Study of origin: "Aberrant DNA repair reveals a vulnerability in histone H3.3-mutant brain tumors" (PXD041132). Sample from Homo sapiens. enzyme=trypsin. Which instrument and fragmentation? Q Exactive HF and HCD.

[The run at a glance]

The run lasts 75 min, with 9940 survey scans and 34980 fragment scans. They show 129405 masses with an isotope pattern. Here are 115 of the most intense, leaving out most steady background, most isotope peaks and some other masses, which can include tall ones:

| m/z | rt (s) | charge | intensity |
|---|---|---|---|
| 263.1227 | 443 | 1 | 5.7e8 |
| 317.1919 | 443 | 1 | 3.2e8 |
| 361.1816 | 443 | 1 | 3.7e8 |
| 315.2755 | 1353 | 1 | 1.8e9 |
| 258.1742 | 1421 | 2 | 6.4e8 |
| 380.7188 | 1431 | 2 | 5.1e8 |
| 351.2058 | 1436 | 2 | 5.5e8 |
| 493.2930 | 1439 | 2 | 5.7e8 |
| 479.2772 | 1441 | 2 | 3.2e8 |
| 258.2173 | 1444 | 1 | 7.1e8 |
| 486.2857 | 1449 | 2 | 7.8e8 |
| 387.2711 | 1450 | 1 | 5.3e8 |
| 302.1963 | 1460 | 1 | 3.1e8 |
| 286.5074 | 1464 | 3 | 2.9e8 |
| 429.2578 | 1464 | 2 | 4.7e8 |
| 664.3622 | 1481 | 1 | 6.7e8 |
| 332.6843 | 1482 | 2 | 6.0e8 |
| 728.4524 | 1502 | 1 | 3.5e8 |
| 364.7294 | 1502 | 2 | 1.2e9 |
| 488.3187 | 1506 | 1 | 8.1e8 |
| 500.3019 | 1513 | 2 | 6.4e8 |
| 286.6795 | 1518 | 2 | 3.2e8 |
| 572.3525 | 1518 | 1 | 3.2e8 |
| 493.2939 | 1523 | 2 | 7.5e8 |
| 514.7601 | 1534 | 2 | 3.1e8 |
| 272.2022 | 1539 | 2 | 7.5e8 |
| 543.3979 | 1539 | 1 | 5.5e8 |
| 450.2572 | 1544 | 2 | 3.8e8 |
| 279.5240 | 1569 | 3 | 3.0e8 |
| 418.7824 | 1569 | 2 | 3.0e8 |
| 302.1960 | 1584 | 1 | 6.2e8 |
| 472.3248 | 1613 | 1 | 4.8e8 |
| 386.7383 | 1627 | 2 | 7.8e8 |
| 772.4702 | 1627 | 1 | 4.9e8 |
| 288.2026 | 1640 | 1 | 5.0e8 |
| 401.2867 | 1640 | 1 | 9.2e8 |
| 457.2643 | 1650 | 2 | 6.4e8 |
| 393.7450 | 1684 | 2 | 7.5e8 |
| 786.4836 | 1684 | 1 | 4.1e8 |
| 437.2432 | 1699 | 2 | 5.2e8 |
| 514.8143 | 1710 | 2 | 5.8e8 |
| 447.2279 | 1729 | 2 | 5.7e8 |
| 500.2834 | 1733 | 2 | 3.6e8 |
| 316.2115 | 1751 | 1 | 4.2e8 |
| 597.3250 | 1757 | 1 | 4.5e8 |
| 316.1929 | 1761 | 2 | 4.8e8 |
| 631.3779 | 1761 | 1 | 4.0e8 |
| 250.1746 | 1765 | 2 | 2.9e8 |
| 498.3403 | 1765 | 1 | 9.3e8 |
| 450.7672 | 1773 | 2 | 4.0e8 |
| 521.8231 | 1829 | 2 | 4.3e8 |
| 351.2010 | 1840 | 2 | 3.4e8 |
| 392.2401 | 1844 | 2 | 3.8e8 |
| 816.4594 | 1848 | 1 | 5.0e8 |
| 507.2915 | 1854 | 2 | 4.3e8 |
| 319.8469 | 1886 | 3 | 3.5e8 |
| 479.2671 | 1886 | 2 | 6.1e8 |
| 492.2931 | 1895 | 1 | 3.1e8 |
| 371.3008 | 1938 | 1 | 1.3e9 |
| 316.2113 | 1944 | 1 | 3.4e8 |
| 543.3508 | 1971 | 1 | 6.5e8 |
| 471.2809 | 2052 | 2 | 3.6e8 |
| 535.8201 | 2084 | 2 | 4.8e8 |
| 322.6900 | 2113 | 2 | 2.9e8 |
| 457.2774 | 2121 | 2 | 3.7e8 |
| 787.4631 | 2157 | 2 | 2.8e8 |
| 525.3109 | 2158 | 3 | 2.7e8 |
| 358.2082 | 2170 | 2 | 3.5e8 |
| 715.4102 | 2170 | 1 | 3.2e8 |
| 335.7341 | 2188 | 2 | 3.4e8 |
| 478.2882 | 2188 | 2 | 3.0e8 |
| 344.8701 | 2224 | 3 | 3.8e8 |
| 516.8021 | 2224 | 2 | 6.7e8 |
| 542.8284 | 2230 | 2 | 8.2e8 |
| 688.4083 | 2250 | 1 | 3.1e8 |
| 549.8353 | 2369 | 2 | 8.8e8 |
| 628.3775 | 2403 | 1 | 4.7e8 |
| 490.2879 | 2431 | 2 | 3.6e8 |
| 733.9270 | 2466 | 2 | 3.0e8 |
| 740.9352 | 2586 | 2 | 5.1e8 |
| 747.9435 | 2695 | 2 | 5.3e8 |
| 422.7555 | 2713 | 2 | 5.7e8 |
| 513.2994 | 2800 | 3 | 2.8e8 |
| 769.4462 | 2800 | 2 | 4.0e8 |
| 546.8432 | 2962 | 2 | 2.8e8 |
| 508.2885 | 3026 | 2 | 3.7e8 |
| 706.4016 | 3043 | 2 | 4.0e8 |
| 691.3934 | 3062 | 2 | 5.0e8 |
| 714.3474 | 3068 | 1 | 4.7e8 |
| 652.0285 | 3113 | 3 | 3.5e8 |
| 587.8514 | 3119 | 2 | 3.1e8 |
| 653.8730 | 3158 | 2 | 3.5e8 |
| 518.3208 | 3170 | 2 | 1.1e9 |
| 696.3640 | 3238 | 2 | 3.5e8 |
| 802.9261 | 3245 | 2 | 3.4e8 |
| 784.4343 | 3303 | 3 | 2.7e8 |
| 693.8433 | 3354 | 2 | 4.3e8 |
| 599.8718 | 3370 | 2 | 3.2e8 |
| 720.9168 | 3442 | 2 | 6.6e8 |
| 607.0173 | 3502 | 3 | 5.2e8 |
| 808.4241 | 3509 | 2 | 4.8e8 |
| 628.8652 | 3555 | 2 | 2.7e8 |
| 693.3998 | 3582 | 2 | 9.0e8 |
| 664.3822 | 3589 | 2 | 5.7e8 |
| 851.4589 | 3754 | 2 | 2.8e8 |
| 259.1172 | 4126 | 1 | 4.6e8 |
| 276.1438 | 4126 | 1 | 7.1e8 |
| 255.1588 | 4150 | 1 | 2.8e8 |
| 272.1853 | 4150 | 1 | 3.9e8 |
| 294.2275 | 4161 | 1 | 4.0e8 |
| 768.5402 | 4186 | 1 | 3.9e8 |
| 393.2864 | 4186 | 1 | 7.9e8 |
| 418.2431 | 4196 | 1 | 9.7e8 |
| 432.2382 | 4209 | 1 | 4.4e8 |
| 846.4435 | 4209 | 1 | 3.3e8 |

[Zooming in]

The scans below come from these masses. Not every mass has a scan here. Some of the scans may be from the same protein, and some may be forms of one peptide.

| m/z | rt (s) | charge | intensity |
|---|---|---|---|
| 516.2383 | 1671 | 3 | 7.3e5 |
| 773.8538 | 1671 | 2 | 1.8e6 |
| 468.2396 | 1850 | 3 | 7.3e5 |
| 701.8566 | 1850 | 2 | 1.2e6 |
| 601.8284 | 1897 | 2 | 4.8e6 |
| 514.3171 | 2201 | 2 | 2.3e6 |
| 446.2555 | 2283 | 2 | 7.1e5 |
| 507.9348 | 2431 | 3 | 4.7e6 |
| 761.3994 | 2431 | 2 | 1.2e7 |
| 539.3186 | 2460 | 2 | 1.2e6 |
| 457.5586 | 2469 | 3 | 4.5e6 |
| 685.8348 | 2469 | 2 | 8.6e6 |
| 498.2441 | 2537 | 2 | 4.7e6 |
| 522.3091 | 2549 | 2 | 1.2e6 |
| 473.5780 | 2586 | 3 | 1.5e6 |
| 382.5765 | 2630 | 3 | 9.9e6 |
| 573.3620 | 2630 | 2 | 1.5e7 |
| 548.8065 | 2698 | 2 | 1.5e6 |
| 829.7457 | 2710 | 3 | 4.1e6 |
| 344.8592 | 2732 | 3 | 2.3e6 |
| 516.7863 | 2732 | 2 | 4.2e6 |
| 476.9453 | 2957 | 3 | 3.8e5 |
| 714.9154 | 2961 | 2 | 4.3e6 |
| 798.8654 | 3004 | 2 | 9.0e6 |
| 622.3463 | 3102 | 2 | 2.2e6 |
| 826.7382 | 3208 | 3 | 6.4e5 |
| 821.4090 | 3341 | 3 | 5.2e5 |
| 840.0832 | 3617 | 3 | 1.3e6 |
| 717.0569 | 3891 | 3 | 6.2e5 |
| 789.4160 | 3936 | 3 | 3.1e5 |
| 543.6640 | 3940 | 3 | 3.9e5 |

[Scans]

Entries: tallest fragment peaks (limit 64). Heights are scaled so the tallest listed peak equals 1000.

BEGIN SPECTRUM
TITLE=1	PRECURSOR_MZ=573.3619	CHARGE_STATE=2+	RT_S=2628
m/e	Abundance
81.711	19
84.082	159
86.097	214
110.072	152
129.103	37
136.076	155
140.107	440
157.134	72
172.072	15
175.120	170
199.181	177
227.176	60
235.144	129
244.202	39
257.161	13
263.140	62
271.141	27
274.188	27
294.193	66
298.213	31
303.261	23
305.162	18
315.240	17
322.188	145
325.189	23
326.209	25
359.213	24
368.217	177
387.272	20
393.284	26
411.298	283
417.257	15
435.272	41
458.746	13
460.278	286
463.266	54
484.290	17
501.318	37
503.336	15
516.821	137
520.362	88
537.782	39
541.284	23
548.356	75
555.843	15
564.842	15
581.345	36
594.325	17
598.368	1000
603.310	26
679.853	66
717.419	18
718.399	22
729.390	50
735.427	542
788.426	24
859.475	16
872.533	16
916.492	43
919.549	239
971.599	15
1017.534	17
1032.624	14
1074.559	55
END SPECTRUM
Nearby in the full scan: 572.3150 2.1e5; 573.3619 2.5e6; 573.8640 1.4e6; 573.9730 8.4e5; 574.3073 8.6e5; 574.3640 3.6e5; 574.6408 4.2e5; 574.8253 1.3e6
Ions assigned: 175.12 [y1], 274.19 [y2], 387.27 [y3], 501.32 [y4], 598.37 [y5], 735.43 [y6], 368.22 [y6++], 919.55 [y7], 460.28 [y7++], 1032.62 [y8], 516.82 [y8++], 227.18 [b2], 411.30 [b3], 548.36 [b4], 872.53 [b7], 971.60 [b8], 257.16 [y2-NH3], 484.29 [y4-NH3], 581.35 [y5-NH3], 718.40 [y6-NH3], 393.28 [b3-H2O], 199.18 [a2], 520.36 [a4], 294.19 [internal-K(+56.03)H-CO], 298.21 [internal-LK(+56.03)], 322.19 [internal-K(+56.03)H], 325.19 [internal-PNI], 435.27 [internal-LK(+56.03)H], 86.10 [imm L/I], 110.07 [imm H]
Peptide: LLK(+56.03)HPNIVR - 90%
From: Calcium/calmodulin-dependent protein kinase type II subunit delta (CAMK2D, Q13557) (or a close relative)

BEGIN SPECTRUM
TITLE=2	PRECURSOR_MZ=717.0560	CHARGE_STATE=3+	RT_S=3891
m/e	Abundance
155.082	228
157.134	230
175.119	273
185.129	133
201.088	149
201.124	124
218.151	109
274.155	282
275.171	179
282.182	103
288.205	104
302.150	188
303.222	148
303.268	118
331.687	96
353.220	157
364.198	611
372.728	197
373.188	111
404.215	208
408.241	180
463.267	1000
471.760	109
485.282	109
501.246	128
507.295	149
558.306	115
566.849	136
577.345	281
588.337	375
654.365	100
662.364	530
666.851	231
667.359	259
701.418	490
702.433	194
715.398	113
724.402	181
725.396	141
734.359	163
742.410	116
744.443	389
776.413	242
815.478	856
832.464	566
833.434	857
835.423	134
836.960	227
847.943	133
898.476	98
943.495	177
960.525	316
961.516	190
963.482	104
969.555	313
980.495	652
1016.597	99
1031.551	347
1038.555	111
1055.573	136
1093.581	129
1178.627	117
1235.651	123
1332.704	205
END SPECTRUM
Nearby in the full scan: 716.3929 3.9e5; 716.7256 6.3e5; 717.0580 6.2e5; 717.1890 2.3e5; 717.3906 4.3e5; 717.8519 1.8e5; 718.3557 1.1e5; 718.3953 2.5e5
Ions assigned: 175.12 [y1], 288.21 [y2], 662.36 [y5], 331.69 [y5++], 776.41 [y6], 833.43 [y7], 980.50 [y8], 1093.58 [y9], 185.13 [b2], 742.41 [b7], 1055.57 [b10], 963.48 [y8-NH3], 724.40 [b7-H2O], 725.40 [b7-NH3], 1038.56 [b10-NH3], 157.13 [a2]
Peptide: ALANSK(+56.03)TIAEIFGNPNYLR with an M+1 precursor - 90%
From: 26S proteasome non-ATPase regulatory subunit 5 (PSMD5, Q16401)

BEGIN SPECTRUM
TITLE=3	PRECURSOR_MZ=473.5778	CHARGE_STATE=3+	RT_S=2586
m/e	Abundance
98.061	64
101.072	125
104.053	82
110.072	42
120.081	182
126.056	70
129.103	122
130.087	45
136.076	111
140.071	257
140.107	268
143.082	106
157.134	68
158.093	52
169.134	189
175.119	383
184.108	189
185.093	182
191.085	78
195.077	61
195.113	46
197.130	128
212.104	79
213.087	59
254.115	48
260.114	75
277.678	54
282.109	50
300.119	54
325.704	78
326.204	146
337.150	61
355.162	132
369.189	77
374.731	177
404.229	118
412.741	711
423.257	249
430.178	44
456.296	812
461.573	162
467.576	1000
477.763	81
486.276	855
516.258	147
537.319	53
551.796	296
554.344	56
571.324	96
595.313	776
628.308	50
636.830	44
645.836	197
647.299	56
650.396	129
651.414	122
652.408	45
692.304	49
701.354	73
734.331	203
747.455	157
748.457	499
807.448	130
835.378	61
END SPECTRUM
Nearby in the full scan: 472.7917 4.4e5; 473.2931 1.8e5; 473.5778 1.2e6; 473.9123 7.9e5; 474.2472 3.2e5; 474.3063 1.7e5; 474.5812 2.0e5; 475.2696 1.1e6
Ions assigned: 175.12 [y1], 456.30 [y3], 571.32 [y4], 412.74 [y6++], 486.28 [y7++], 551.80 [y8++], 595.31 [y9++], 645.84 [y10++], 692.30 [b6], 158.09 [y1-NH3], 807.45 [y6-NH3], 404.23 [y6-NH3++], 477.76 [y7-NH3++], 636.83 [y10-H2O++], 212.10 [b2-H2O], 213.09 [b2-NH3], 300.12 [b3-NH3], 430.18 [b4-H2O], 101.07 [a1], 467.58 [precursor-H2O+++], 369.19 [internal-PRD], 516.26 [internal-FPRD], 104.05 [imm M], 120.08 [imm F]
Peptide: QTSMFPRDPK(+56.03)R - 90%
From: Aspartate--tRNA ligase, cytoplasmic (DARS1, P14868)

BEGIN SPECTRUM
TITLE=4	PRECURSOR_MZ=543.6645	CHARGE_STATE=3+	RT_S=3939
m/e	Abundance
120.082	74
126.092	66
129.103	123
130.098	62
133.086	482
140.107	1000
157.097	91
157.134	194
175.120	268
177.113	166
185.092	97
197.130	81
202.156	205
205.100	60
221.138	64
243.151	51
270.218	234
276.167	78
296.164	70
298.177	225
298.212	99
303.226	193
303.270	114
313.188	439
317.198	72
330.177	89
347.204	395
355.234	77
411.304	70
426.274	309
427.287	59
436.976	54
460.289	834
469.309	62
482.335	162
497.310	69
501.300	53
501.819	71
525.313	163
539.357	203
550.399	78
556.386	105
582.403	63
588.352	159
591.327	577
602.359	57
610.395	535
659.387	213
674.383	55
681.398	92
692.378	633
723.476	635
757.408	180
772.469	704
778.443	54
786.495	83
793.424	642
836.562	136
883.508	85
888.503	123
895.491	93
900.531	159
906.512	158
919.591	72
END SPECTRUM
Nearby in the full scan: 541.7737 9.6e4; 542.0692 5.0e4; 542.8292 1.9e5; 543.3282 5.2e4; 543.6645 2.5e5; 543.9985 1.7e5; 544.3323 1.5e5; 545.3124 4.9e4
Ions assigned: 175.12 [y1], 276.17 [y2], 347.20 [y3], 460.29 [y4], 591.33 [y5], 296.16 [y5++], 692.38 [y6], 793.42 [y7], 906.51 [y8], 298.21 [b2], 482.34 [b3], 539.36 [b4], 610.40 [b5], 723.48 [b6], 836.56 [b7], 469.31 [b8++], 330.18 [y3-NH3], 888.50 [y8-H2O], 501.30 [y9-H2O++], 919.59 [b8-H2O], 157.13 [a1], 270.22 [a2], 582.40 [a5], 313.19 [internal-K(+56.03)GA], 355.23 [internal-LK(+56.03)G], 426.27 [internal-LK(+56.03)GA]
Peptide: K(+56.03)LK(+56.03)GAILTTMLATR - 55%; (+56.03)-KLK(+56.03)GAILTTMLATR - 15%
The fragments leave the site open.
From: Calcium/calmodulin-dependent protein kinase type II subunit delta (CAMK2D, Q13557) (or a close relative), if the peptide is right

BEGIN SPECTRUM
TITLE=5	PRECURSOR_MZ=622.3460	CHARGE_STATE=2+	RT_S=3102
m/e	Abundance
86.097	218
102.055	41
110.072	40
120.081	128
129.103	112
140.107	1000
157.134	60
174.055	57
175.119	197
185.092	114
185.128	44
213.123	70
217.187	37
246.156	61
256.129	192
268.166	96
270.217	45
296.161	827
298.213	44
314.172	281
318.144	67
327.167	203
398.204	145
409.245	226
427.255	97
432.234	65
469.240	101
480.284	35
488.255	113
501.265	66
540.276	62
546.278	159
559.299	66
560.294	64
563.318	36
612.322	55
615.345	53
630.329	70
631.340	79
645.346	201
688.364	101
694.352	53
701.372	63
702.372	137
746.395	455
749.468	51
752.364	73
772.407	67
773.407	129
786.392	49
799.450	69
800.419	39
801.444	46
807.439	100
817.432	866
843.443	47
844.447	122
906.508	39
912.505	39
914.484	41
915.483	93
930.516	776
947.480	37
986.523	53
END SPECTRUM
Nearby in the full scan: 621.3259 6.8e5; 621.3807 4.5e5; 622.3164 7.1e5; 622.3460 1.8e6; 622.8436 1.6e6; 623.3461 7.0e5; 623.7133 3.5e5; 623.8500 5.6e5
Ions assigned: 175.12 [y1], 246.16 [y2], 432.23 [y3], 546.28 [y4], 645.35 [y5], 746.40 [y6], 817.43 [y7], 930.52 [y8], 314.17 [b2], 427.26 [b3], 912.51 [y8-H2O], 296.16 [b2-H2O], 409.25 [b3-H2O], 480.28 [b4-H2O], 102.06 [a1], 157.13 [internal-LA-CO], 185.13 [internal-LA], 270.22 [internal-K(+56.03)L-CO], 298.21 [internal-K(+56.03)L], 86.10 [imm L/I]
Peptide: EK(+56.03)LATVNWAR - 90%
From: Zinc finger protein-like 1 (ZFPL1, O95159)

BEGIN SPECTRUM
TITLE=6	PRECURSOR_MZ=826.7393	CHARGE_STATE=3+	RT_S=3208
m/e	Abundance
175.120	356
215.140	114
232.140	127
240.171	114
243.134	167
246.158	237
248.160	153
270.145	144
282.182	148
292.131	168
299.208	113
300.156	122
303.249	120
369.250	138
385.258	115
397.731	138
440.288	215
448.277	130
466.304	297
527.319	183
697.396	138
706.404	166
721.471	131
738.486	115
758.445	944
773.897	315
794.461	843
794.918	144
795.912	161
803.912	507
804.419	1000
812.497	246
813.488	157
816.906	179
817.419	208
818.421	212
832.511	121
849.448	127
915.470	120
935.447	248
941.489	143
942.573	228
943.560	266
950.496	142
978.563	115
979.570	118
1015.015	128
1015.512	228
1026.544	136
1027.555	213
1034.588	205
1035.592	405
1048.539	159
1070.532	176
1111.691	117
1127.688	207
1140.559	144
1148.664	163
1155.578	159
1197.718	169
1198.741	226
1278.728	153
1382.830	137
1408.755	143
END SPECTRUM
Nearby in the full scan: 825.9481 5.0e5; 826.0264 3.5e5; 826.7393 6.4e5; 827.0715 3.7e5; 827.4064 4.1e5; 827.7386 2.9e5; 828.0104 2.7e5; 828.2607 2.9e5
Ions assigned: 175.12 [y1], 385.26 [y3], 697.40 [y6], 794.46 [y7], 397.73 [y7++], 941.49 [y8], 1070.53 [y9], 849.45 [y14++], 950.50 [y16++], 1015.02 [y17++], 1015.51 [y17++ isotope]
Peptide: SAYQEAMDISKK(+56.03)EM(+15.99)PPTNPIR - 25%; SAYQEAMDISK(+56.03)KEM(+15.99)PPTNPIR - 15%
The fragments leave the site open.
From: 14-3-3 protein sigma (SFN, P31947), if the peptide is right

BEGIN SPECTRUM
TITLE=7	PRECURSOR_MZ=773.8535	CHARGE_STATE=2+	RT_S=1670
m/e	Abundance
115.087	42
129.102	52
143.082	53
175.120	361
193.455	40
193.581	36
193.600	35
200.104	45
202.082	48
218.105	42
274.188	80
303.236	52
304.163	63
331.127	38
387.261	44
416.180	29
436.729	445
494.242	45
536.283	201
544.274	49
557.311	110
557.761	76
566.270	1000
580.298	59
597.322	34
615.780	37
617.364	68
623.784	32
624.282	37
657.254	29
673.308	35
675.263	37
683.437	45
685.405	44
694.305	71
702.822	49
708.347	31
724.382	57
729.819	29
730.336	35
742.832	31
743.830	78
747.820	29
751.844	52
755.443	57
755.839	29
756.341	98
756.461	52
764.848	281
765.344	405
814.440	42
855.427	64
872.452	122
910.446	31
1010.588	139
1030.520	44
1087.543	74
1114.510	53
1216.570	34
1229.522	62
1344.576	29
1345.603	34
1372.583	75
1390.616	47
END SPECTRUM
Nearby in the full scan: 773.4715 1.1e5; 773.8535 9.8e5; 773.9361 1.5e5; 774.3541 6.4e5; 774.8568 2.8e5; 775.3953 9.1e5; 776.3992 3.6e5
Ions assigned: 175.12 [y1], 274.19 [y2], 557.31 [y5], 685.41 [y6], 814.44 [y7], 1030.52 [y9], 1087.54 [y10], 544.27 [y10++], 1216.57 [y11], 1345.60 [y12], 673.31 [y12++], 730.34 [y13++], 202.08 [b2], 331.13 [b3], 1372.58 [b13], 764.85 [precursor-H2O++], 765.34 [precursor-NH3++]
Peptide: SNEEGSEEKGPEVR - 99%
From: 14-3-3 protein sigma (SFN, P31947)
Further peaks fit a co-eluting peptide: AAGTDGSDFQHRER, 2+, precursor 773.85. Ions: 143.08 [b2], 200.10 [b3], 304.16 [y2], 416.18 [b5], 597.32 [y4], 675.26 [b8], 872.45 [y6]

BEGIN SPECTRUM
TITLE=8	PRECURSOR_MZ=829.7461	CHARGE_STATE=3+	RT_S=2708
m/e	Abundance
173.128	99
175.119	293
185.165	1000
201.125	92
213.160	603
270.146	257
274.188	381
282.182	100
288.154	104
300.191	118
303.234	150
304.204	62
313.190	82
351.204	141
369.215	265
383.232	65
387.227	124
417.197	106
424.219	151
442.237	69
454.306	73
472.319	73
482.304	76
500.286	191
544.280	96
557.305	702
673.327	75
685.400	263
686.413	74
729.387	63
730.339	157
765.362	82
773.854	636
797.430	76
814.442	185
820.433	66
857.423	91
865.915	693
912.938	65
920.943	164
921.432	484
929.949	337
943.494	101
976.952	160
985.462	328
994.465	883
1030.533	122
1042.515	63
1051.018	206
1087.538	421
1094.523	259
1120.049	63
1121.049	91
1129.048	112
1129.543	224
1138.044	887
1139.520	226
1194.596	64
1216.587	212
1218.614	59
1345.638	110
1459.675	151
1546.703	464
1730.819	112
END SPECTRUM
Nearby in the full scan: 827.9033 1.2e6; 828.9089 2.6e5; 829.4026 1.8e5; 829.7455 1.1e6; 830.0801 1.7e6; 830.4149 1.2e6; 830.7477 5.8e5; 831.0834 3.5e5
Compared with scan 7, the neutral mass is about 940.52 Da heavier. Shared peaks include scan 7's y5, y6, y7, y9, y10, y10++, y11 and y13++.
Ions assigned: 175.12 [y1], 274.19 [y2], 500.29 [y4], 557.31 [y5], 685.40 [y6], 814.44 [y7], 943.49 [y8], 1030.53 [y9], 1087.54 [y10], 544.28 [y10++], 1216.59 [y11], 1345.64 [y12], 673.33 [y12++], 1459.68 [y13], 730.34 [y13++], 1546.70 [y14], 773.85 [y14++], 1730.82 [y15], 865.92 [y15++], 929.95 [y16++], 1051.02 [y18++], 1094.52 [y19++], 1138.04 [y20++], 1194.60 [y21++], 213.16 [b2], 300.19 [b3], 387.23 [b4], 994.47 [b18++], 270.15 [y5-H2O++], 797.43 [y7-NH3], 920.94 [y16-H2O++], 921.43 [y16-NH3++], 1129.05 [y20-H2O++], 1129.54 [y20-NH3++], 282.18 [b3-H2O], 369.22 [b4-H2O], 482.30 [b5-H2O], 985.46 [b18-H2O++], 185.17 [a2], 173.13 [internal-LS-CO], 201.13 [internal-LS], 288.15 [internal-LSS], 313.19 [internal-QK(+56.03)], 417.20 [internal-SSIE]
Peptide: VLSSIEQK(+56.03)SNEEGSEEKGPEVR - 90%
From: 14-3-3 protein sigma (SFN, P31947)

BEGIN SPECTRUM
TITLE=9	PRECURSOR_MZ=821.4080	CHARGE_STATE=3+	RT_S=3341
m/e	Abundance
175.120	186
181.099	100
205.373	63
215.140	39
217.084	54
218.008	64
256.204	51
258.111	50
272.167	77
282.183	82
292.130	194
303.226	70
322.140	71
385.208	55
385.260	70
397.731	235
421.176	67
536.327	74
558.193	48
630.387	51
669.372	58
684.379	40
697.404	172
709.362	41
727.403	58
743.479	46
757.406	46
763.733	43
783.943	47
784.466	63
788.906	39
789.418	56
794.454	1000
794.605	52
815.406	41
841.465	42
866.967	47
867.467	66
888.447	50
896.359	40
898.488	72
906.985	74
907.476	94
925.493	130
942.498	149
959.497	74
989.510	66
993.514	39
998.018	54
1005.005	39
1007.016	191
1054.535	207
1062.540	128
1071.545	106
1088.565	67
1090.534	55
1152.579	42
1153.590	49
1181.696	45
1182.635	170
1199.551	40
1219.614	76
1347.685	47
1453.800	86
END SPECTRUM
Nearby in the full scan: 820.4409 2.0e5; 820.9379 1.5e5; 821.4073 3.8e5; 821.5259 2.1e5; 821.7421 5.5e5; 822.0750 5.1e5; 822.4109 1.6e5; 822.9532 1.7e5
Ions assigned: 175.12 [y1], 385.26 [y3], 697.40 [y6], 794.45 [y7], 397.73 [y7++], 925.49 [y8], 1054.54 [y9], 1182.64 [y10], 1453.80 [y12], 727.40 [y12++], 783.94 [y13++], 841.47 [y14++], 906.99 [y15++], 942.50 [y16++], 1007.02 [y17++], 1152.58 [y19++], 322.14 [b3], 896.36 [b8], 907.48 [y8-H2O], 998.02 [y17-H2O++], 1062.54 [y18-NH3++], 815.41 [precursor-H2O+++], 258.11 [internal-QE], 292.13 [internal-YQ], 421.18 [internal-YQE]
Peptide: SAYQEAMDISK(+56.03)KEMPPTNPIR - 85%
From: 14-3-3 protein sigma (SFN, P31947)

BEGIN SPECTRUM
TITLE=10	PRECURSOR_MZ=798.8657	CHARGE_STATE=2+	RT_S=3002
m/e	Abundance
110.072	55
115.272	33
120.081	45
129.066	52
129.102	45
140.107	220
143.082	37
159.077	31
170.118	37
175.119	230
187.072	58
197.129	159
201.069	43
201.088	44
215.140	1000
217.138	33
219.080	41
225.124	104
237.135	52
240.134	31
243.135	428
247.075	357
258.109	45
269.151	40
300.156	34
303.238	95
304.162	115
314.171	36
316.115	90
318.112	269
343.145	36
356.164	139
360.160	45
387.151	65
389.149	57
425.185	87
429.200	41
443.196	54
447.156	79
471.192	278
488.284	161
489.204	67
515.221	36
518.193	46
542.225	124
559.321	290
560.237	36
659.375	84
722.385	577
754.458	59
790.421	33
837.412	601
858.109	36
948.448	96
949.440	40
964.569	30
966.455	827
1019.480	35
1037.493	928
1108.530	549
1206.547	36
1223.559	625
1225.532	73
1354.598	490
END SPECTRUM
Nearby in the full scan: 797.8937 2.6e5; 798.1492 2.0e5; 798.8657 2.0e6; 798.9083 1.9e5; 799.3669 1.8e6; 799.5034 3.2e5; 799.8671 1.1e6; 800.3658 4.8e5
Ions assigned: 175.12 [y1], 304.16 [y2], 488.28 [y3], 559.32 [y4], 722.39 [y5], 837.41 [y6], 966.46 [y7], 1037.49 [y8], 1108.53 [y9], 1223.56 [y10], 1354.60 [y11], 243.14 [b2], 489.20 [b4], 560.24 [b5], 948.45 [y7-H2O], 1019.48 [y8-H2O], 225.12 [b2-H2O], 356.16 [b3-H2O], 471.19 [b4-H2O], 542.23 [b5-H2O], 215.14 [a2], 143.08 [internal-AA], 159.08 [internal-DA-CO], 187.07 [internal-DA], 201.09 [internal-AE], 219.08 [internal-MD-CO], 247.08 [internal-MD], 258.11 [internal-DAA], 314.17 [internal-K(+56.03)E], 316.12 [internal-AED], 318.11 [internal-MDA], 360.16 [internal-IMD], 387.15 [internal-DAAE], 389.15 [internal-MDAA]
Peptide: EIMDAAEDYAK(+56.03)ER - 90%
From: Aspartate--tRNA ligase, cytoplasmic (DARS1, P14868)

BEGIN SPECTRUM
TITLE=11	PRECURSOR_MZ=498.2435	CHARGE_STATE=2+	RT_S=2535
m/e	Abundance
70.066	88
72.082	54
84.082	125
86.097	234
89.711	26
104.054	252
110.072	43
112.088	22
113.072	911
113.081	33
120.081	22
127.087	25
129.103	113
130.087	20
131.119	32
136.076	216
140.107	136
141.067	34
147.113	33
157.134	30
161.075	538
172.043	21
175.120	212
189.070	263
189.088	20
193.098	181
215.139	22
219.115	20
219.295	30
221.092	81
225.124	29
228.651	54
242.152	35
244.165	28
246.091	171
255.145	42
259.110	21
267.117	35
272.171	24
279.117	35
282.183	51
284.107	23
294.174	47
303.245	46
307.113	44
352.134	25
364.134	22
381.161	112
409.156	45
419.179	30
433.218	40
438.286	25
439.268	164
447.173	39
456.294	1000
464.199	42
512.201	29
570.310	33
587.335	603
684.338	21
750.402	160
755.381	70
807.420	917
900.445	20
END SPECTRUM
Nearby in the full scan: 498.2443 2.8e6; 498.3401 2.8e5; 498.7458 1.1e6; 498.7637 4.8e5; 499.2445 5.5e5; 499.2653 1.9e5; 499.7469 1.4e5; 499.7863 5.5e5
Ions assigned: 175.12 [y1], 456.29 [y3], 587.34 [y4], 294.17 [y4++], 750.40 [y5], 807.42 [y6], 189.07 [b2], 246.09 [b3], 409.16 [b4], 438.29 [y3-H2O], 439.27 [y3-NH3], 570.31 [y4-NH3], 161.08 [a2], 381.16 [a4], 193.10 [internal-GY-CO], 221.09 [internal-GY], 282.18 [internal-PK(+56.03)], 352.13 [internal-MGY], 70.07 [imm P], 104.05 [imm M], 112.09 [imm R-NH3], 136.08 [imm Y]
Peptide: GMGYMPK(+56.03)R - 90%
From: Coronin-1C (CORO1C, Q9ULV4) (or a close relative)

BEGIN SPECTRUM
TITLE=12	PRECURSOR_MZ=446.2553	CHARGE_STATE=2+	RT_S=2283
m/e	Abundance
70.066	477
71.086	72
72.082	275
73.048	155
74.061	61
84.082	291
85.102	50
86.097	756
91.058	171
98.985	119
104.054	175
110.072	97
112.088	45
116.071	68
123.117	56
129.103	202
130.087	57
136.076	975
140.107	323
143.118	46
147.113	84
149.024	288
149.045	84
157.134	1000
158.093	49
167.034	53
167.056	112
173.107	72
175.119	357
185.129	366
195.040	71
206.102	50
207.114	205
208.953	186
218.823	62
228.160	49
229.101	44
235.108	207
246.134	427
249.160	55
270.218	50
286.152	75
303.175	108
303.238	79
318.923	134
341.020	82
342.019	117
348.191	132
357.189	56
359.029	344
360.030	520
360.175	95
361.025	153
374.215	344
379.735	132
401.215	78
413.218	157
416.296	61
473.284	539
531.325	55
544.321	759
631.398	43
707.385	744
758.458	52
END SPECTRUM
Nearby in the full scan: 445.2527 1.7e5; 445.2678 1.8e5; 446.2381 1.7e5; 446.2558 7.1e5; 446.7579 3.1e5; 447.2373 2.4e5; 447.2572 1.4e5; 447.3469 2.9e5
Ions assigned: 175.12 [y1], 303.18 [y2], 374.22 [y3], 473.28 [y4], 544.32 [y5], 707.39 [y6], 185.13 [b2], 348.19 [b3], 158.09 [y1-NH3], 286.15 [y2-NH3], 357.19 [y3-NH3], 401.22 [b4-H2O], 157.13 [a2], 207.11 [internal-YA-CO], 235.11 [internal-YA], 72.08 [imm V], 86.10 [imm L/I], 112.09 [imm R-NH3], 136.08 [imm Y]
Peptide: ALYAVAQR - 99%
From: F-box only protein 17 (FBXO17, Q96EF6)

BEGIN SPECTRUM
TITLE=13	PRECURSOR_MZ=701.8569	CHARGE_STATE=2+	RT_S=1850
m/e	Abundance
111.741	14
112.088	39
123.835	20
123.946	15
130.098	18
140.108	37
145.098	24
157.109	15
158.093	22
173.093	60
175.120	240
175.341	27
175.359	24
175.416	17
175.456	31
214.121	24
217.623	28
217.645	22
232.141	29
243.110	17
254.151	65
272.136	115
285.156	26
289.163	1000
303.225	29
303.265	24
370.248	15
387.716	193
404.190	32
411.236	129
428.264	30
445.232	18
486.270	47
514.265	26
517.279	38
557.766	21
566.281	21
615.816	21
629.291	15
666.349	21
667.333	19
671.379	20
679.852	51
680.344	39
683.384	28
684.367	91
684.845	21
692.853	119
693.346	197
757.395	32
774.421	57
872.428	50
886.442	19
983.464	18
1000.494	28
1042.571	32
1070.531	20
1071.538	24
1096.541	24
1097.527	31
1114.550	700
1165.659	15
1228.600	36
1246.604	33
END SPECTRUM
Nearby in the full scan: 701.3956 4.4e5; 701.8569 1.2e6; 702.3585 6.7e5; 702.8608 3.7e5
Ions assigned: 175.12 [y1], 289.16 [y2], 404.19 [y3], 517.28 [y4], 774.42 [y6], 387.72 [y6++], 445.23 [y7++], 566.28 [y9++], 615.82 [y10++], 173.09 [b2], 514.27 [b5], 629.29 [b6], 886.44 [b8], 1114.55 [b10], 1228.60 [b11], 157.11 [y1-H2O], 158.09 [y1-NH3], 272.14 [y2-NH3], 757.40 [y6-NH3], 872.43 [y7-NH3], 1000.49 [y8-NH3], 557.77 [y9-NH3++], 254.15 [b3-H2O], 1096.54 [b10-H2O], 1097.53 [b10-NH3], 145.10 [a2], 486.27 [a5], 692.85 [precursor-H2O++], 693.35 [precursor-NH3++], 214.12 [internal-VN], 243.11 [internal-NQ], 112.09 [imm R-NH3]
Peptide: ATVNQDTRLDNR - 99%
From: Aspartate--tRNA ligase, cytoplasmic (DARS1, P14868)

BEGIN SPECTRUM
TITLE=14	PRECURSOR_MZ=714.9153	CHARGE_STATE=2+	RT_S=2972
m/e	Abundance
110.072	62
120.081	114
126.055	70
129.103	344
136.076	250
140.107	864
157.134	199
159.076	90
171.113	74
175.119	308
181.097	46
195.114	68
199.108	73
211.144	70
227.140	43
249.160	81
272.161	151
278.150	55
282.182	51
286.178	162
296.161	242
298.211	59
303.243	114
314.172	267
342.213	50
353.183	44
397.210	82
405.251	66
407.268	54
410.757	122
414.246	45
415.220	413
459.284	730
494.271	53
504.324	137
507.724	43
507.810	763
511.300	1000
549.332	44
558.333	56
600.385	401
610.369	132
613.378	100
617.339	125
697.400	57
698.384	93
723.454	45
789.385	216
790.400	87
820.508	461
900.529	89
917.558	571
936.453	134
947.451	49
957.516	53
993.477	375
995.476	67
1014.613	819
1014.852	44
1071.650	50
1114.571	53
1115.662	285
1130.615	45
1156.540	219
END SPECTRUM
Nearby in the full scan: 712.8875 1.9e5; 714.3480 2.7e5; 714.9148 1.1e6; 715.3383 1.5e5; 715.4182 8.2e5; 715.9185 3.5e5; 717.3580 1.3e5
Ions assigned: 175.12 [y1], 414.25 [y4], 511.30 [y5], 610.37 [y6], 723.45 [y7], 820.51 [y8], 410.76 [y8++], 917.56 [y9], 459.28 [y9++], 1014.61 [y10], 507.81 [y10++], 1115.66 [y11], 558.33 [y11++], 314.17 [b2], 415.22 [b3], 494.27 [y5-NH3], 549.33 [y11-H2O++], 296.16 [b2-H2O], 397.21 [b3-H2O], 900.53 [b8-H2O], 157.13 [a1], 286.18 [a2], 171.11 [internal-TP-CO], 181.10 [internal-TP-H2O], 195.11 [internal-PP], 199.11 [internal-TP], 211.14 [internal-PL], 405.25 [internal-PPPL], 407.27 [internal-PPLV]
Peptide: K(+56.03)ETPPPLVPPAAR - 85%
From: Methylosome protein WDR77 (WDR77, Q9BQA1)

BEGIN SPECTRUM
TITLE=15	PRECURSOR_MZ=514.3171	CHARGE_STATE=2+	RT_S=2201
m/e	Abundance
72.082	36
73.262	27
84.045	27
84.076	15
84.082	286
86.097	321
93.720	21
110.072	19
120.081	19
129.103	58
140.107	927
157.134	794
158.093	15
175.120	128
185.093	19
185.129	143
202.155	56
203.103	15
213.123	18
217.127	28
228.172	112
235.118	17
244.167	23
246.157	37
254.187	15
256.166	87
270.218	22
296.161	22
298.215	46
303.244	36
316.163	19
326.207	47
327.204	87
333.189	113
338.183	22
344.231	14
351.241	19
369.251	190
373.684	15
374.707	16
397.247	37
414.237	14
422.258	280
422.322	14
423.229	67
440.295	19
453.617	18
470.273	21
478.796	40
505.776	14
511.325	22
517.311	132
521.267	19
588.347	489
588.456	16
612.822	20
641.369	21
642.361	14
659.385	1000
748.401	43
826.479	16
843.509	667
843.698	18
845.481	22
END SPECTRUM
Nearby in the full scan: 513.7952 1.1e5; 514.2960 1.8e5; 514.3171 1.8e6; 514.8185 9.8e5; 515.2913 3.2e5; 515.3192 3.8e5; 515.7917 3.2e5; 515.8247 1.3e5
Ions assigned: 175.12 [y1], 246.16 [y2], 333.19 [y3], 517.31 [y4], 588.35 [y5], 659.39 [y6], 843.51 [y7], 422.26 [y7++], 478.80 [y8++], 185.13 [b2], 369.25 [b3], 511.33 [b5], 256.17 [b5++], 158.09 [y1-NH3], 316.16 [y3-NH3], 641.37 [y6-H2O], 642.36 [y6-NH3], 826.48 [y7-NH3], 351.24 [b3-H2O], 157.13 [a2], 270.22 [internal-IK(+56.03)-CO], 298.22 [internal-IK(+56.03)], 327.20 [internal-K(+56.03)AA], 414.24 [internal-AAK(+56.03)S], 86.10 [imm L/I]
Peptide: AIK(+56.03)AAK(+56.03)SAR - 90%
From: Pannexin-1 (PANX1, Q96RD7)

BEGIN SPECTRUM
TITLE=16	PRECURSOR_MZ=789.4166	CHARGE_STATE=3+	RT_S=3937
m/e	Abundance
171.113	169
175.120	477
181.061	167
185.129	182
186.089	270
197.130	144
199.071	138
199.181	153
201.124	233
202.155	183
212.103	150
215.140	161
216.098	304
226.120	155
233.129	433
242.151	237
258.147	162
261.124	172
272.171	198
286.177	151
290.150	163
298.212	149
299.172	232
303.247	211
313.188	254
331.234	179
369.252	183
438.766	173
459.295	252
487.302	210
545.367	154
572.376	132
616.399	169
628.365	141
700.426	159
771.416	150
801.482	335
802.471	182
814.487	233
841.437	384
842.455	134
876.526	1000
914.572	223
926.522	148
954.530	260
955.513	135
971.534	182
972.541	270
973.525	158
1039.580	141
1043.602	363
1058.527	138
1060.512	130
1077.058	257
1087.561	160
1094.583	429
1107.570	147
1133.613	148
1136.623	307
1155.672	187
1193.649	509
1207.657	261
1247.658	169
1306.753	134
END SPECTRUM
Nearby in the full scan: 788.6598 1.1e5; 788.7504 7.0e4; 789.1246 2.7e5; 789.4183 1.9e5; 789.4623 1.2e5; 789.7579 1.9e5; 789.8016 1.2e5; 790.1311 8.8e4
Ions assigned: 331.23 [y2], 545.37 [y4], 616.40 [y5], 876.53 [y7], 438.77 [y7++], 1039.58 [y8], 1136.62 [y9], 1193.65 [y10], 1306.75 [y11], 186.09 [b2], 299.17 [b3], 1060.51 [b9], 286.18 [internal-ATL]
Peptide: ANLQELDQ(+0.98)FLGPYPYATLK(+56.03)K - 15%; ANLQ(+0.98)ELDQFLGPYPYATLK(+56.03)K - 15%; ANLQELDQFLGPYPYATLKK(+56.03) with an M+1 precursor - 5%
From: Protein AAR2 homolog (AAR2, Q9Y312), if the peptide is right

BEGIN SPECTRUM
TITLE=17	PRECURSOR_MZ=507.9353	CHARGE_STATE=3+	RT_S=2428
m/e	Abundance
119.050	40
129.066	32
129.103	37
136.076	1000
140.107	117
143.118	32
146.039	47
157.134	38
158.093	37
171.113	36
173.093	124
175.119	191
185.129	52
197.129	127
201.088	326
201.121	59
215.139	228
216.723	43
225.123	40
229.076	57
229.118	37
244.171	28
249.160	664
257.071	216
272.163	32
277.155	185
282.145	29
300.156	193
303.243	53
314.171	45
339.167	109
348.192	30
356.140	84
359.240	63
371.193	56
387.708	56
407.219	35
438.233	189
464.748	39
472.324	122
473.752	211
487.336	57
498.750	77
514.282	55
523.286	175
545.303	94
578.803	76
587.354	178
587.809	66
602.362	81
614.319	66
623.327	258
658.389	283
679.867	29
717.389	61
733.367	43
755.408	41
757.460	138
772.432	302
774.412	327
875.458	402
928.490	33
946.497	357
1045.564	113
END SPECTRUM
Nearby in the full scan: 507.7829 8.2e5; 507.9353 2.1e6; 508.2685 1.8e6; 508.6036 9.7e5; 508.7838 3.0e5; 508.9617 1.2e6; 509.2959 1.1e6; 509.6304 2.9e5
Ions assigned: 175.12 [y1], 359.24 [y2], 487.34 [y3], 244.17 [y3++], 602.36 [y4], 717.39 [y5], 774.41 [y6], 387.71 [y6++], 875.46 [y7], 438.23 [y7++], 946.50 [y8], 473.75 [y8++], 1045.56 [y9], 523.29 [y9++], 587.81 [y10++], 623.33 [y11++], 679.87 [y12++], 277.16 [b2], 348.19 [b3], 158.09 [y1-NH3], 928.49 [y8-H2O], 464.75 [y8-H2O++], 514.28 [y9-H2O++], 578.80 [y10-H2O++], 614.32 [y11-H2O++], 249.16 [a2], 143.12 [internal-VA-CO], 157.13 [internal-LA-CO], 171.11 [internal-VA], 173.09 [internal-AT], 185.13 [internal-LA], 201.09 [internal-AE], 229.12 [internal-EV], 272.16 [internal-VAT], 282.15 [internal-AEV-H2O], 300.16 [internal-AEV], 314.17 [internal-LAE], 371.19 [internal-AEVA], 136.08 [imm Y]
Peptide: YLAEVATGDDKK(+56.03)R - 85%
From: 14-3-3 protein sigma (SFN, P31947)

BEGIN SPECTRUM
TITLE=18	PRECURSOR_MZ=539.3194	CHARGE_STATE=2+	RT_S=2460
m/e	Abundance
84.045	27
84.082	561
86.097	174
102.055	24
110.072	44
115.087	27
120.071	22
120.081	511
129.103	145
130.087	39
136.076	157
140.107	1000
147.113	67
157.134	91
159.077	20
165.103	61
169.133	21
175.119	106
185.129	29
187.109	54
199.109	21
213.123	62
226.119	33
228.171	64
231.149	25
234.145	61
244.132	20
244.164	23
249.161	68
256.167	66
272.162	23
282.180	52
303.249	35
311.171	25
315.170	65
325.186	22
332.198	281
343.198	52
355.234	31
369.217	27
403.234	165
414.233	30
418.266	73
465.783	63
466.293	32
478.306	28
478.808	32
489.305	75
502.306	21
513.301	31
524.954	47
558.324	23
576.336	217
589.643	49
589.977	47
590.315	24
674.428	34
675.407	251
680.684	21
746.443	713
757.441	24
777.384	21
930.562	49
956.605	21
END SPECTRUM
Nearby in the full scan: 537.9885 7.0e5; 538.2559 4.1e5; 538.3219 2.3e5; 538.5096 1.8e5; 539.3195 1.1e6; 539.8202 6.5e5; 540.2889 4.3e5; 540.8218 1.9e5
Ions assigned: 147.11 [y1], 234.15 [y2], 418.27 [y3], 489.31 [y4], 576.34 [y5], 675.41 [y6], 746.44 [y7], 930.56 [y8], 465.78 [y8++], 332.20 [b2], 403.23 [b3], 502.31 [b4], 129.10 [y1-H2O], 130.09 [y1-NH3], 558.32 [y5-H2O], 315.17 [b2-NH3], 414.23 [b7-NH3++], 159.08 [internal-SA], 187.11 [internal-VS], 228.17 [internal-K(+56.03)A-CO], 244.16 [internal-K(+56.03)S-CO], 256.17 [internal-K(+56.03)A], 272.16 [internal-K(+56.03)S], 325.19 [internal-SAK(+56.03)-H2O], 343.20 [internal-SAK(+56.03)], 355.23 [internal-K(+56.03)AV], 84.08 [imm K-NH3], 120.08 [imm F]
Peptide: FK(+56.03)AVSAK(+56.03)SK - 90%
From: Ubiquitin thioesterase OTUB1 (OTUB1, Q96FW1)

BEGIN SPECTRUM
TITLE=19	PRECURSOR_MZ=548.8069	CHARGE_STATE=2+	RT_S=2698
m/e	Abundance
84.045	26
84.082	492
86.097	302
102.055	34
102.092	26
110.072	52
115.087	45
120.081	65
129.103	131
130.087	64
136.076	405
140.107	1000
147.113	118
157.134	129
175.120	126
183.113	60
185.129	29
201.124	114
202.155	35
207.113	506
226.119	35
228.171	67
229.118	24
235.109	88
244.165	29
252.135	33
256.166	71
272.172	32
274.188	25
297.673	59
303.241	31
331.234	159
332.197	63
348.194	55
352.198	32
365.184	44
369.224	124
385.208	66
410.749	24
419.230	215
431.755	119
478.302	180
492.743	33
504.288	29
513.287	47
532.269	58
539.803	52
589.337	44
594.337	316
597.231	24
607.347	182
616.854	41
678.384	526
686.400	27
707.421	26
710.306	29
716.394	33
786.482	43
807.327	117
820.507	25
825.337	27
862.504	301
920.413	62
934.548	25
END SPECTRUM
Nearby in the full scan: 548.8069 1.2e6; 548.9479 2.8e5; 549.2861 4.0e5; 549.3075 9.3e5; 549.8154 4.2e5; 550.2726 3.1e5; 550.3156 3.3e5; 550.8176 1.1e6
Ions assigned: 147.11 [y1], 331.23 [y2], 478.30 [y3], 607.35 [y4], 678.38 [y5], 862.50 [y6], 431.76 [y6++], 513.29 [y7++], 235.11 [b2], 419.23 [b3], 129.10 [y1-H2O], 130.09 [y1-NH3], 589.34 [y4-H2O], 504.29 [y7-H2O++], 207.11 [a2], 539.80 [precursor-H2O++], 228.17 [internal-K(+56.03)A-CO], 256.17 [internal-K(+56.03)A], 332.20 [internal-FK(+56.03)], 348.19 [internal-YK(+56.03)], 385.21 [internal-K(+56.03)AE], 84.05 [imm E-H2O], 84.08 [imm K-NH3], 102.06 [imm E], 120.08 [imm F], 136.08 [imm Y]
Peptide: AYK(+56.03)AEFK(+56.03)K - 90%
From: Annexin A11 (ANXA11, P50995)

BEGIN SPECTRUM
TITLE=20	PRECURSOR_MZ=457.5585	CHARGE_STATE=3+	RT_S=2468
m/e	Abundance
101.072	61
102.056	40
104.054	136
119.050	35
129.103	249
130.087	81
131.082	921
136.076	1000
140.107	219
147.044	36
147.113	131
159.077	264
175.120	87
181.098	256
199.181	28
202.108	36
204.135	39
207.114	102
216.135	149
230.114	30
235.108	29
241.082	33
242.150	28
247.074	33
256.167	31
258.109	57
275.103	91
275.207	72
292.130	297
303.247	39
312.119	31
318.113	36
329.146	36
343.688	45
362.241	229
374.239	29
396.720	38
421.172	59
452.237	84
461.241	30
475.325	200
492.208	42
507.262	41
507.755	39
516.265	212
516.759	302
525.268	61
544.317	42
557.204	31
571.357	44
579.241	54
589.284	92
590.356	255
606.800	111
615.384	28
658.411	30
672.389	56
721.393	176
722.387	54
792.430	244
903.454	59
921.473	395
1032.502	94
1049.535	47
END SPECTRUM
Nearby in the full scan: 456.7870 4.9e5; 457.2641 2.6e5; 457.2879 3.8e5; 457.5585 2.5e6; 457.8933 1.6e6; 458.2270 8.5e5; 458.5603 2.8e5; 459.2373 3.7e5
Relative to scan 9, the neutral mass is about 1091.55 Da lighter. Moved by the same mass, divided by the ion's charge: that scan's y16++ to 396.72 (y7++ here), y17++ to 461.24 (y8++ here), y19++ to 606.80 (y10++ here).
Ions assigned: 147.11 [y1], 275.21 [y2], 362.24 [y3], 475.33 [y4], 590.36 [y5], 721.39 [y6], 792.43 [y7], 396.72 [y7++], 921.47 [y8], 461.24 [y8++], 1049.54 [y9], 525.27 [y9++], 606.80 [y10++], 159.08 [b2], 579.24 [b5], 129.10 [y1-H2O], 130.09 [y1-NH3], 903.45 [y8-H2O], 452.24 [y8-H2O++], 1032.50 [y9-NH3], 516.27 [y9-H2O++], 516.76 [y9-NH3++], 131.08 [a2], 207.11 [internal-AY-CO], 216.14 [internal-SK], 230.11 [internal-QE-CO], 235.11 [internal-AY], 247.07 [internal-MD], 258.11 [internal-QE], 292.13 [internal-YQ], 318.11 [internal-AMD], 329.15 [internal-QEA], 421.17 [internal-YQE], 492.21 [internal-AYQE], 101.07 [imm Q], 102.06 [imm E], 104.05 [imm M], 136.08 [imm Y]
Peptide: SAYQEAMDISKK - 99%
From: 14-3-3 protein sigma (SFN, P31947)

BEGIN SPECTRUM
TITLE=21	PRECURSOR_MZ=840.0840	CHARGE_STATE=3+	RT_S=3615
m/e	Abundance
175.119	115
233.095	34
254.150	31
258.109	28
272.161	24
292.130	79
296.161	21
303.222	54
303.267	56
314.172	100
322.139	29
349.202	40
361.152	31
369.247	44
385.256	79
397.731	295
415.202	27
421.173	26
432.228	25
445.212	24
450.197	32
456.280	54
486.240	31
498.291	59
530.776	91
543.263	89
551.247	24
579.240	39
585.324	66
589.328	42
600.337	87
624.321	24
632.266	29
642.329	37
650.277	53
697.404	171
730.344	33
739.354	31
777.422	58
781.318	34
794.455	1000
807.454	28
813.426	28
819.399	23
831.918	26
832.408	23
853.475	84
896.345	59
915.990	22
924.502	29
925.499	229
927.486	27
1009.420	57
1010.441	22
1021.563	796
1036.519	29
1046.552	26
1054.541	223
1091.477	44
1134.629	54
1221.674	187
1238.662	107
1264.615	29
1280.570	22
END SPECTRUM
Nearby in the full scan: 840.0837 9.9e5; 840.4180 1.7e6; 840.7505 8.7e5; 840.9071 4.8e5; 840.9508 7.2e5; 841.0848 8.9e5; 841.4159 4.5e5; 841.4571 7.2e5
Relative to scan 9, the neutral mass is about 56.03 Da heavier. The peaks in common include that scan's b8, y1, y3, y6, y7, y7++, y8 and y9. Moved by the same mass: that scan's y10 to 1238.66.
Ions assigned: 175.12 [y1], 385.26 [y3], 600.34 [y5], 697.40 [y6], 349.20 [y6++], 794.46 [y7], 397.73 [y7++], 925.50 [y8], 1054.54 [y9], 1238.66 [y10], 322.14 [b3], 450.20 [b4], 579.24 [b5], 650.28 [b6], 781.32 [b7], 896.35 [b8], 1009.42 [b9], 1280.57 [b11], 777.42 [y7-NH3], 1036.52 [y9-H2O], 632.27 [b6-H2O], 551.25 [a5], 254.15 [internal-SK(+56.03)-H2O], 258.11 [internal-QE], 272.16 [internal-SK(+56.03)], 292.13 [internal-YQ], 296.16 [internal-PPT], 314.17 [internal-K(+56.03)E], 369.25 [internal-K(+56.03)K(+56.03)], 421.17 [internal-YQE], 445.21 [internal-K(+56.03)EM], 456.28 [internal-SK(+56.03)K(+56.03)], 498.29 [internal-K(+56.03)K(+56.03)E], 585.32 [internal-SK(+56.03)K(+56.03)E]
Peptide: SAYQEAMDISK(+56.03)K(+56.03)EMPPTNPIR - 90%
From: 14-3-3 protein sigma (SFN, P31947)

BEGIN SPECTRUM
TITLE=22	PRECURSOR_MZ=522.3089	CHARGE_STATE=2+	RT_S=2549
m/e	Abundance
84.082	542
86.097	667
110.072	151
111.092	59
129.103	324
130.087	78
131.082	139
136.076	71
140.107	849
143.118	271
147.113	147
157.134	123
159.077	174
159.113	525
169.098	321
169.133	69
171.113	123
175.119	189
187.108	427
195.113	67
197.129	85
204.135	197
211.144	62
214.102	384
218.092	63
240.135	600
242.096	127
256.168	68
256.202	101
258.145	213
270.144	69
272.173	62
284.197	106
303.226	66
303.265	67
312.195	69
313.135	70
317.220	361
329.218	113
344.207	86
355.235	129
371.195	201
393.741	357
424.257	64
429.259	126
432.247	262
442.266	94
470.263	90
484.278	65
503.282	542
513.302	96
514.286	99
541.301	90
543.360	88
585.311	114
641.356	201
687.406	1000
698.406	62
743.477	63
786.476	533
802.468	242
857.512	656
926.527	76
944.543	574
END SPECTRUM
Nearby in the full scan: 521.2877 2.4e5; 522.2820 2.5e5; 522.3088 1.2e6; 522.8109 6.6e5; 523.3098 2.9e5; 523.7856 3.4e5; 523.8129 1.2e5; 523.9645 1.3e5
Ions assigned: 147.11 [y1], 204.14 [y2], 317.22 [y3], 432.25 [y4], 503.28 [y5], 687.41 [y6], 344.21 [y6++], 786.48 [y7], 393.74 [y7++], 857.51 [y8], 429.26 [y8++], 944.54 [y9], 187.11 [b2], 258.15 [b3], 129.10 [y1-H2O], 130.09 [y1-NH3], 926.53 [y9-H2O], 169.10 [b2-H2O], 240.14 [b3-H2O], 159.11 [a2], 513.30 [precursor-H2O++], 131.08 [internal-SA-CO], 143.12 [internal-AV-CO], 159.08 [internal-SA], 171.11 [internal-AV], 256.17 [internal-K(+56.03)A], 256.20 [internal-VK(+56.03)-CO], 284.20 [internal-VK(+56.03)], 355.24 [internal-AVK(+56.03)], 371.20 [internal-K(+56.03)AD], 442.27 [internal-SAVK(+56.03)], 470.26 [internal-VK(+56.03)AD], 484.28 [internal-K(+56.03)ADL], 84.08 [imm K-NH3], 86.10 [imm L/I]
Peptide: VSAVK(+56.03)ADLGK - 90%
From: Eukaryotic translation initiation factor 2 subunit 3 (EIF2S3, P41091) (or a close relative)

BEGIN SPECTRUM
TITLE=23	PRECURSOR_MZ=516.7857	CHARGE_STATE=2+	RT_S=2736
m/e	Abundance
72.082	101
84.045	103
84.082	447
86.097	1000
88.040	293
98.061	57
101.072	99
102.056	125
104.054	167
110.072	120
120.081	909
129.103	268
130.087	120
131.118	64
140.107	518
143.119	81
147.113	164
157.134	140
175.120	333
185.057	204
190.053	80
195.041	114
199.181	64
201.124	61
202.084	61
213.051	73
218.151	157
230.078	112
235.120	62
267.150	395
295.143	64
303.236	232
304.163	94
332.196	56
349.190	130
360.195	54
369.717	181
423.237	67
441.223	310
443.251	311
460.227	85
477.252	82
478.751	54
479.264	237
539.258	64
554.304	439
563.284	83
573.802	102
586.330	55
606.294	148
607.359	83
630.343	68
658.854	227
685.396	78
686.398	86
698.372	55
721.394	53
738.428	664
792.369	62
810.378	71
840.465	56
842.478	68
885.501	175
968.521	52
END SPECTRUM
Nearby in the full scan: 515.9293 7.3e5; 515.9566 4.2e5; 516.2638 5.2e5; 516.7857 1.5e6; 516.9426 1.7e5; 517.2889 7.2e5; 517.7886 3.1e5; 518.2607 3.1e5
Ions assigned: 175.12 [y1], 304.16 [y2], 441.22 [y3], 554.30 [y4], 738.43 [y5], 369.72 [y5++], 885.50 [y6], 443.25 [y6++], 295.14 [b2], 479.26 [b3], 721.39 [y5-NH3], 267.15 [a2], 332.20 [internal-FK(+56.03)], 84.05 [imm E-H2O], 86.10 [imm L/I], 102.06 [imm E], 110.07 [imm H], 120.08 [imm F]
Peptide: FFK(+56.03)LHER - 90%
From: Coronin-1C (CORO1C, Q9ULV4)

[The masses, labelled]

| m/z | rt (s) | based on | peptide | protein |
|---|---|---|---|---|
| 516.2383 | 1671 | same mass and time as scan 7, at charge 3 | SNEEGSEEKGPEVR | SFN |
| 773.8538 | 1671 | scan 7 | SNEEGSEEKGPEVR | SFN |
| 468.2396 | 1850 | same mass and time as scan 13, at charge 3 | ATVNQDTRLDNR | DARS1 |
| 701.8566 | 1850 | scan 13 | ATVNQDTRLDNR | DARS1 |
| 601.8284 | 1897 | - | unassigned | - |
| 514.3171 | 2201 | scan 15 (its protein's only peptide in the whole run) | AIK(+56.03)AAK(+56.03)SAR | PANX1 (rests on one peptide) |
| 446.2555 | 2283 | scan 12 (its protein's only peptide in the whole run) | ALYAVAQR | FBXO17 (rests on one peptide) |
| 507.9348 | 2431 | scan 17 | YLAEVATGDDKK(+56.03)R | SFN |
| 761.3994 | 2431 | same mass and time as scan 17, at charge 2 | YLAEVATGDDKK(+56.03)R | SFN |
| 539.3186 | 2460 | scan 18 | FK(+56.03)AVSAK(+56.03)SK | OTUB1 |
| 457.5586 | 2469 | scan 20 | SAYQEAMDISKK | SFN |
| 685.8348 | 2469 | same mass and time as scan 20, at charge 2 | SAYQEAMDISKK | SFN |
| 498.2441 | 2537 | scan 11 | GMGYMPK(+56.03)R | CORO1C (or a close relative) |
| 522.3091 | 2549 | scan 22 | VSAVK(+56.03)ADLGK | EIF2S3 (or a close relative) |
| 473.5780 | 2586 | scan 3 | QTSMFPRDPK(+56.03)R | DARS1 |
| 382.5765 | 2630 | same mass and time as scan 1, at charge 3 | LLK(+56.03)HPNIVR | CAMK2D (or a close relative) |
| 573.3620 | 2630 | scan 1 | LLK(+56.03)HPNIVR | CAMK2D (or a close relative) |
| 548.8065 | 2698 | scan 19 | AYK(+56.03)AEFK(+56.03)K | ANXA11 |
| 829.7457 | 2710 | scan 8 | VLSSIEQK(+56.03)SNEEGSEEKGPEVR | SFN |
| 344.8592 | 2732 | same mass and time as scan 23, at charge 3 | FFK(+56.03)LHER | CORO1C |
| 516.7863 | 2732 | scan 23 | FFK(+56.03)LHER | CORO1C |
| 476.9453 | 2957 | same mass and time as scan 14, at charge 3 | K(+56.03)ETPPPLVPPAAR | WDR77 |
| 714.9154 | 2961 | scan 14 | K(+56.03)ETPPPLVPPAAR | WDR77 |
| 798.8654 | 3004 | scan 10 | EIMDAAEDYAK(+56.03)ER | DARS1 |
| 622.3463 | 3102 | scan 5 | EK(+56.03)LATVNWAR | ZFPL1 |
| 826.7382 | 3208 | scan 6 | SAYQEAMDISKK(+56.03)EM(+15.99)PPTNPIR (only a guess) | SFN, if the peptide is right |
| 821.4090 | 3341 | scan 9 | SAYQEAMDISK(+56.03)KEMPPTNPIR | SFN |
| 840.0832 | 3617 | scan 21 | SAYQEAMDISK(+56.03)K(+56.03)EMPPTNPIR | SFN |
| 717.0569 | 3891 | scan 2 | ALANSK(+56.03)TIAEIFGNPNYLR with an M+1 precursor | PSMD5 |
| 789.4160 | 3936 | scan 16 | ANLQELDQ(+0.98)FLGPYPYATLK(+56.03)K (only a guess) | AAR2, if the peptide is right |
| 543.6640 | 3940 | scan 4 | K(+56.03)LK(+56.03)GAILTTMLATR (uncertain) | CAMK2D (or a close relative), if the peptide is right |

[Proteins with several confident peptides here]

- Scans 3, 10 and 13: 3 peptides of Aspartate--tRNA ligase, cytoplasmic (DARS1, P14868). These scans cover residues 16-28, 172-183 and 488-498 of its 501 residues.
- Scans 7, 8, 9, 17, 20 and 21: 5 peptides of 14-3-3 protein sigma (SFN, P31947). These scans cover residues 61-82, 130-142 and 149-169 of its 248 residues. Scan 6 may belong here too.
- Scans 11 and 23: 2 peptides of Coronin-1C (CORO1C, Q9ULV4). These scans cover residues 316-323 and 335-341 of its 474 residues. 1 of the peptides could also come from a close relative.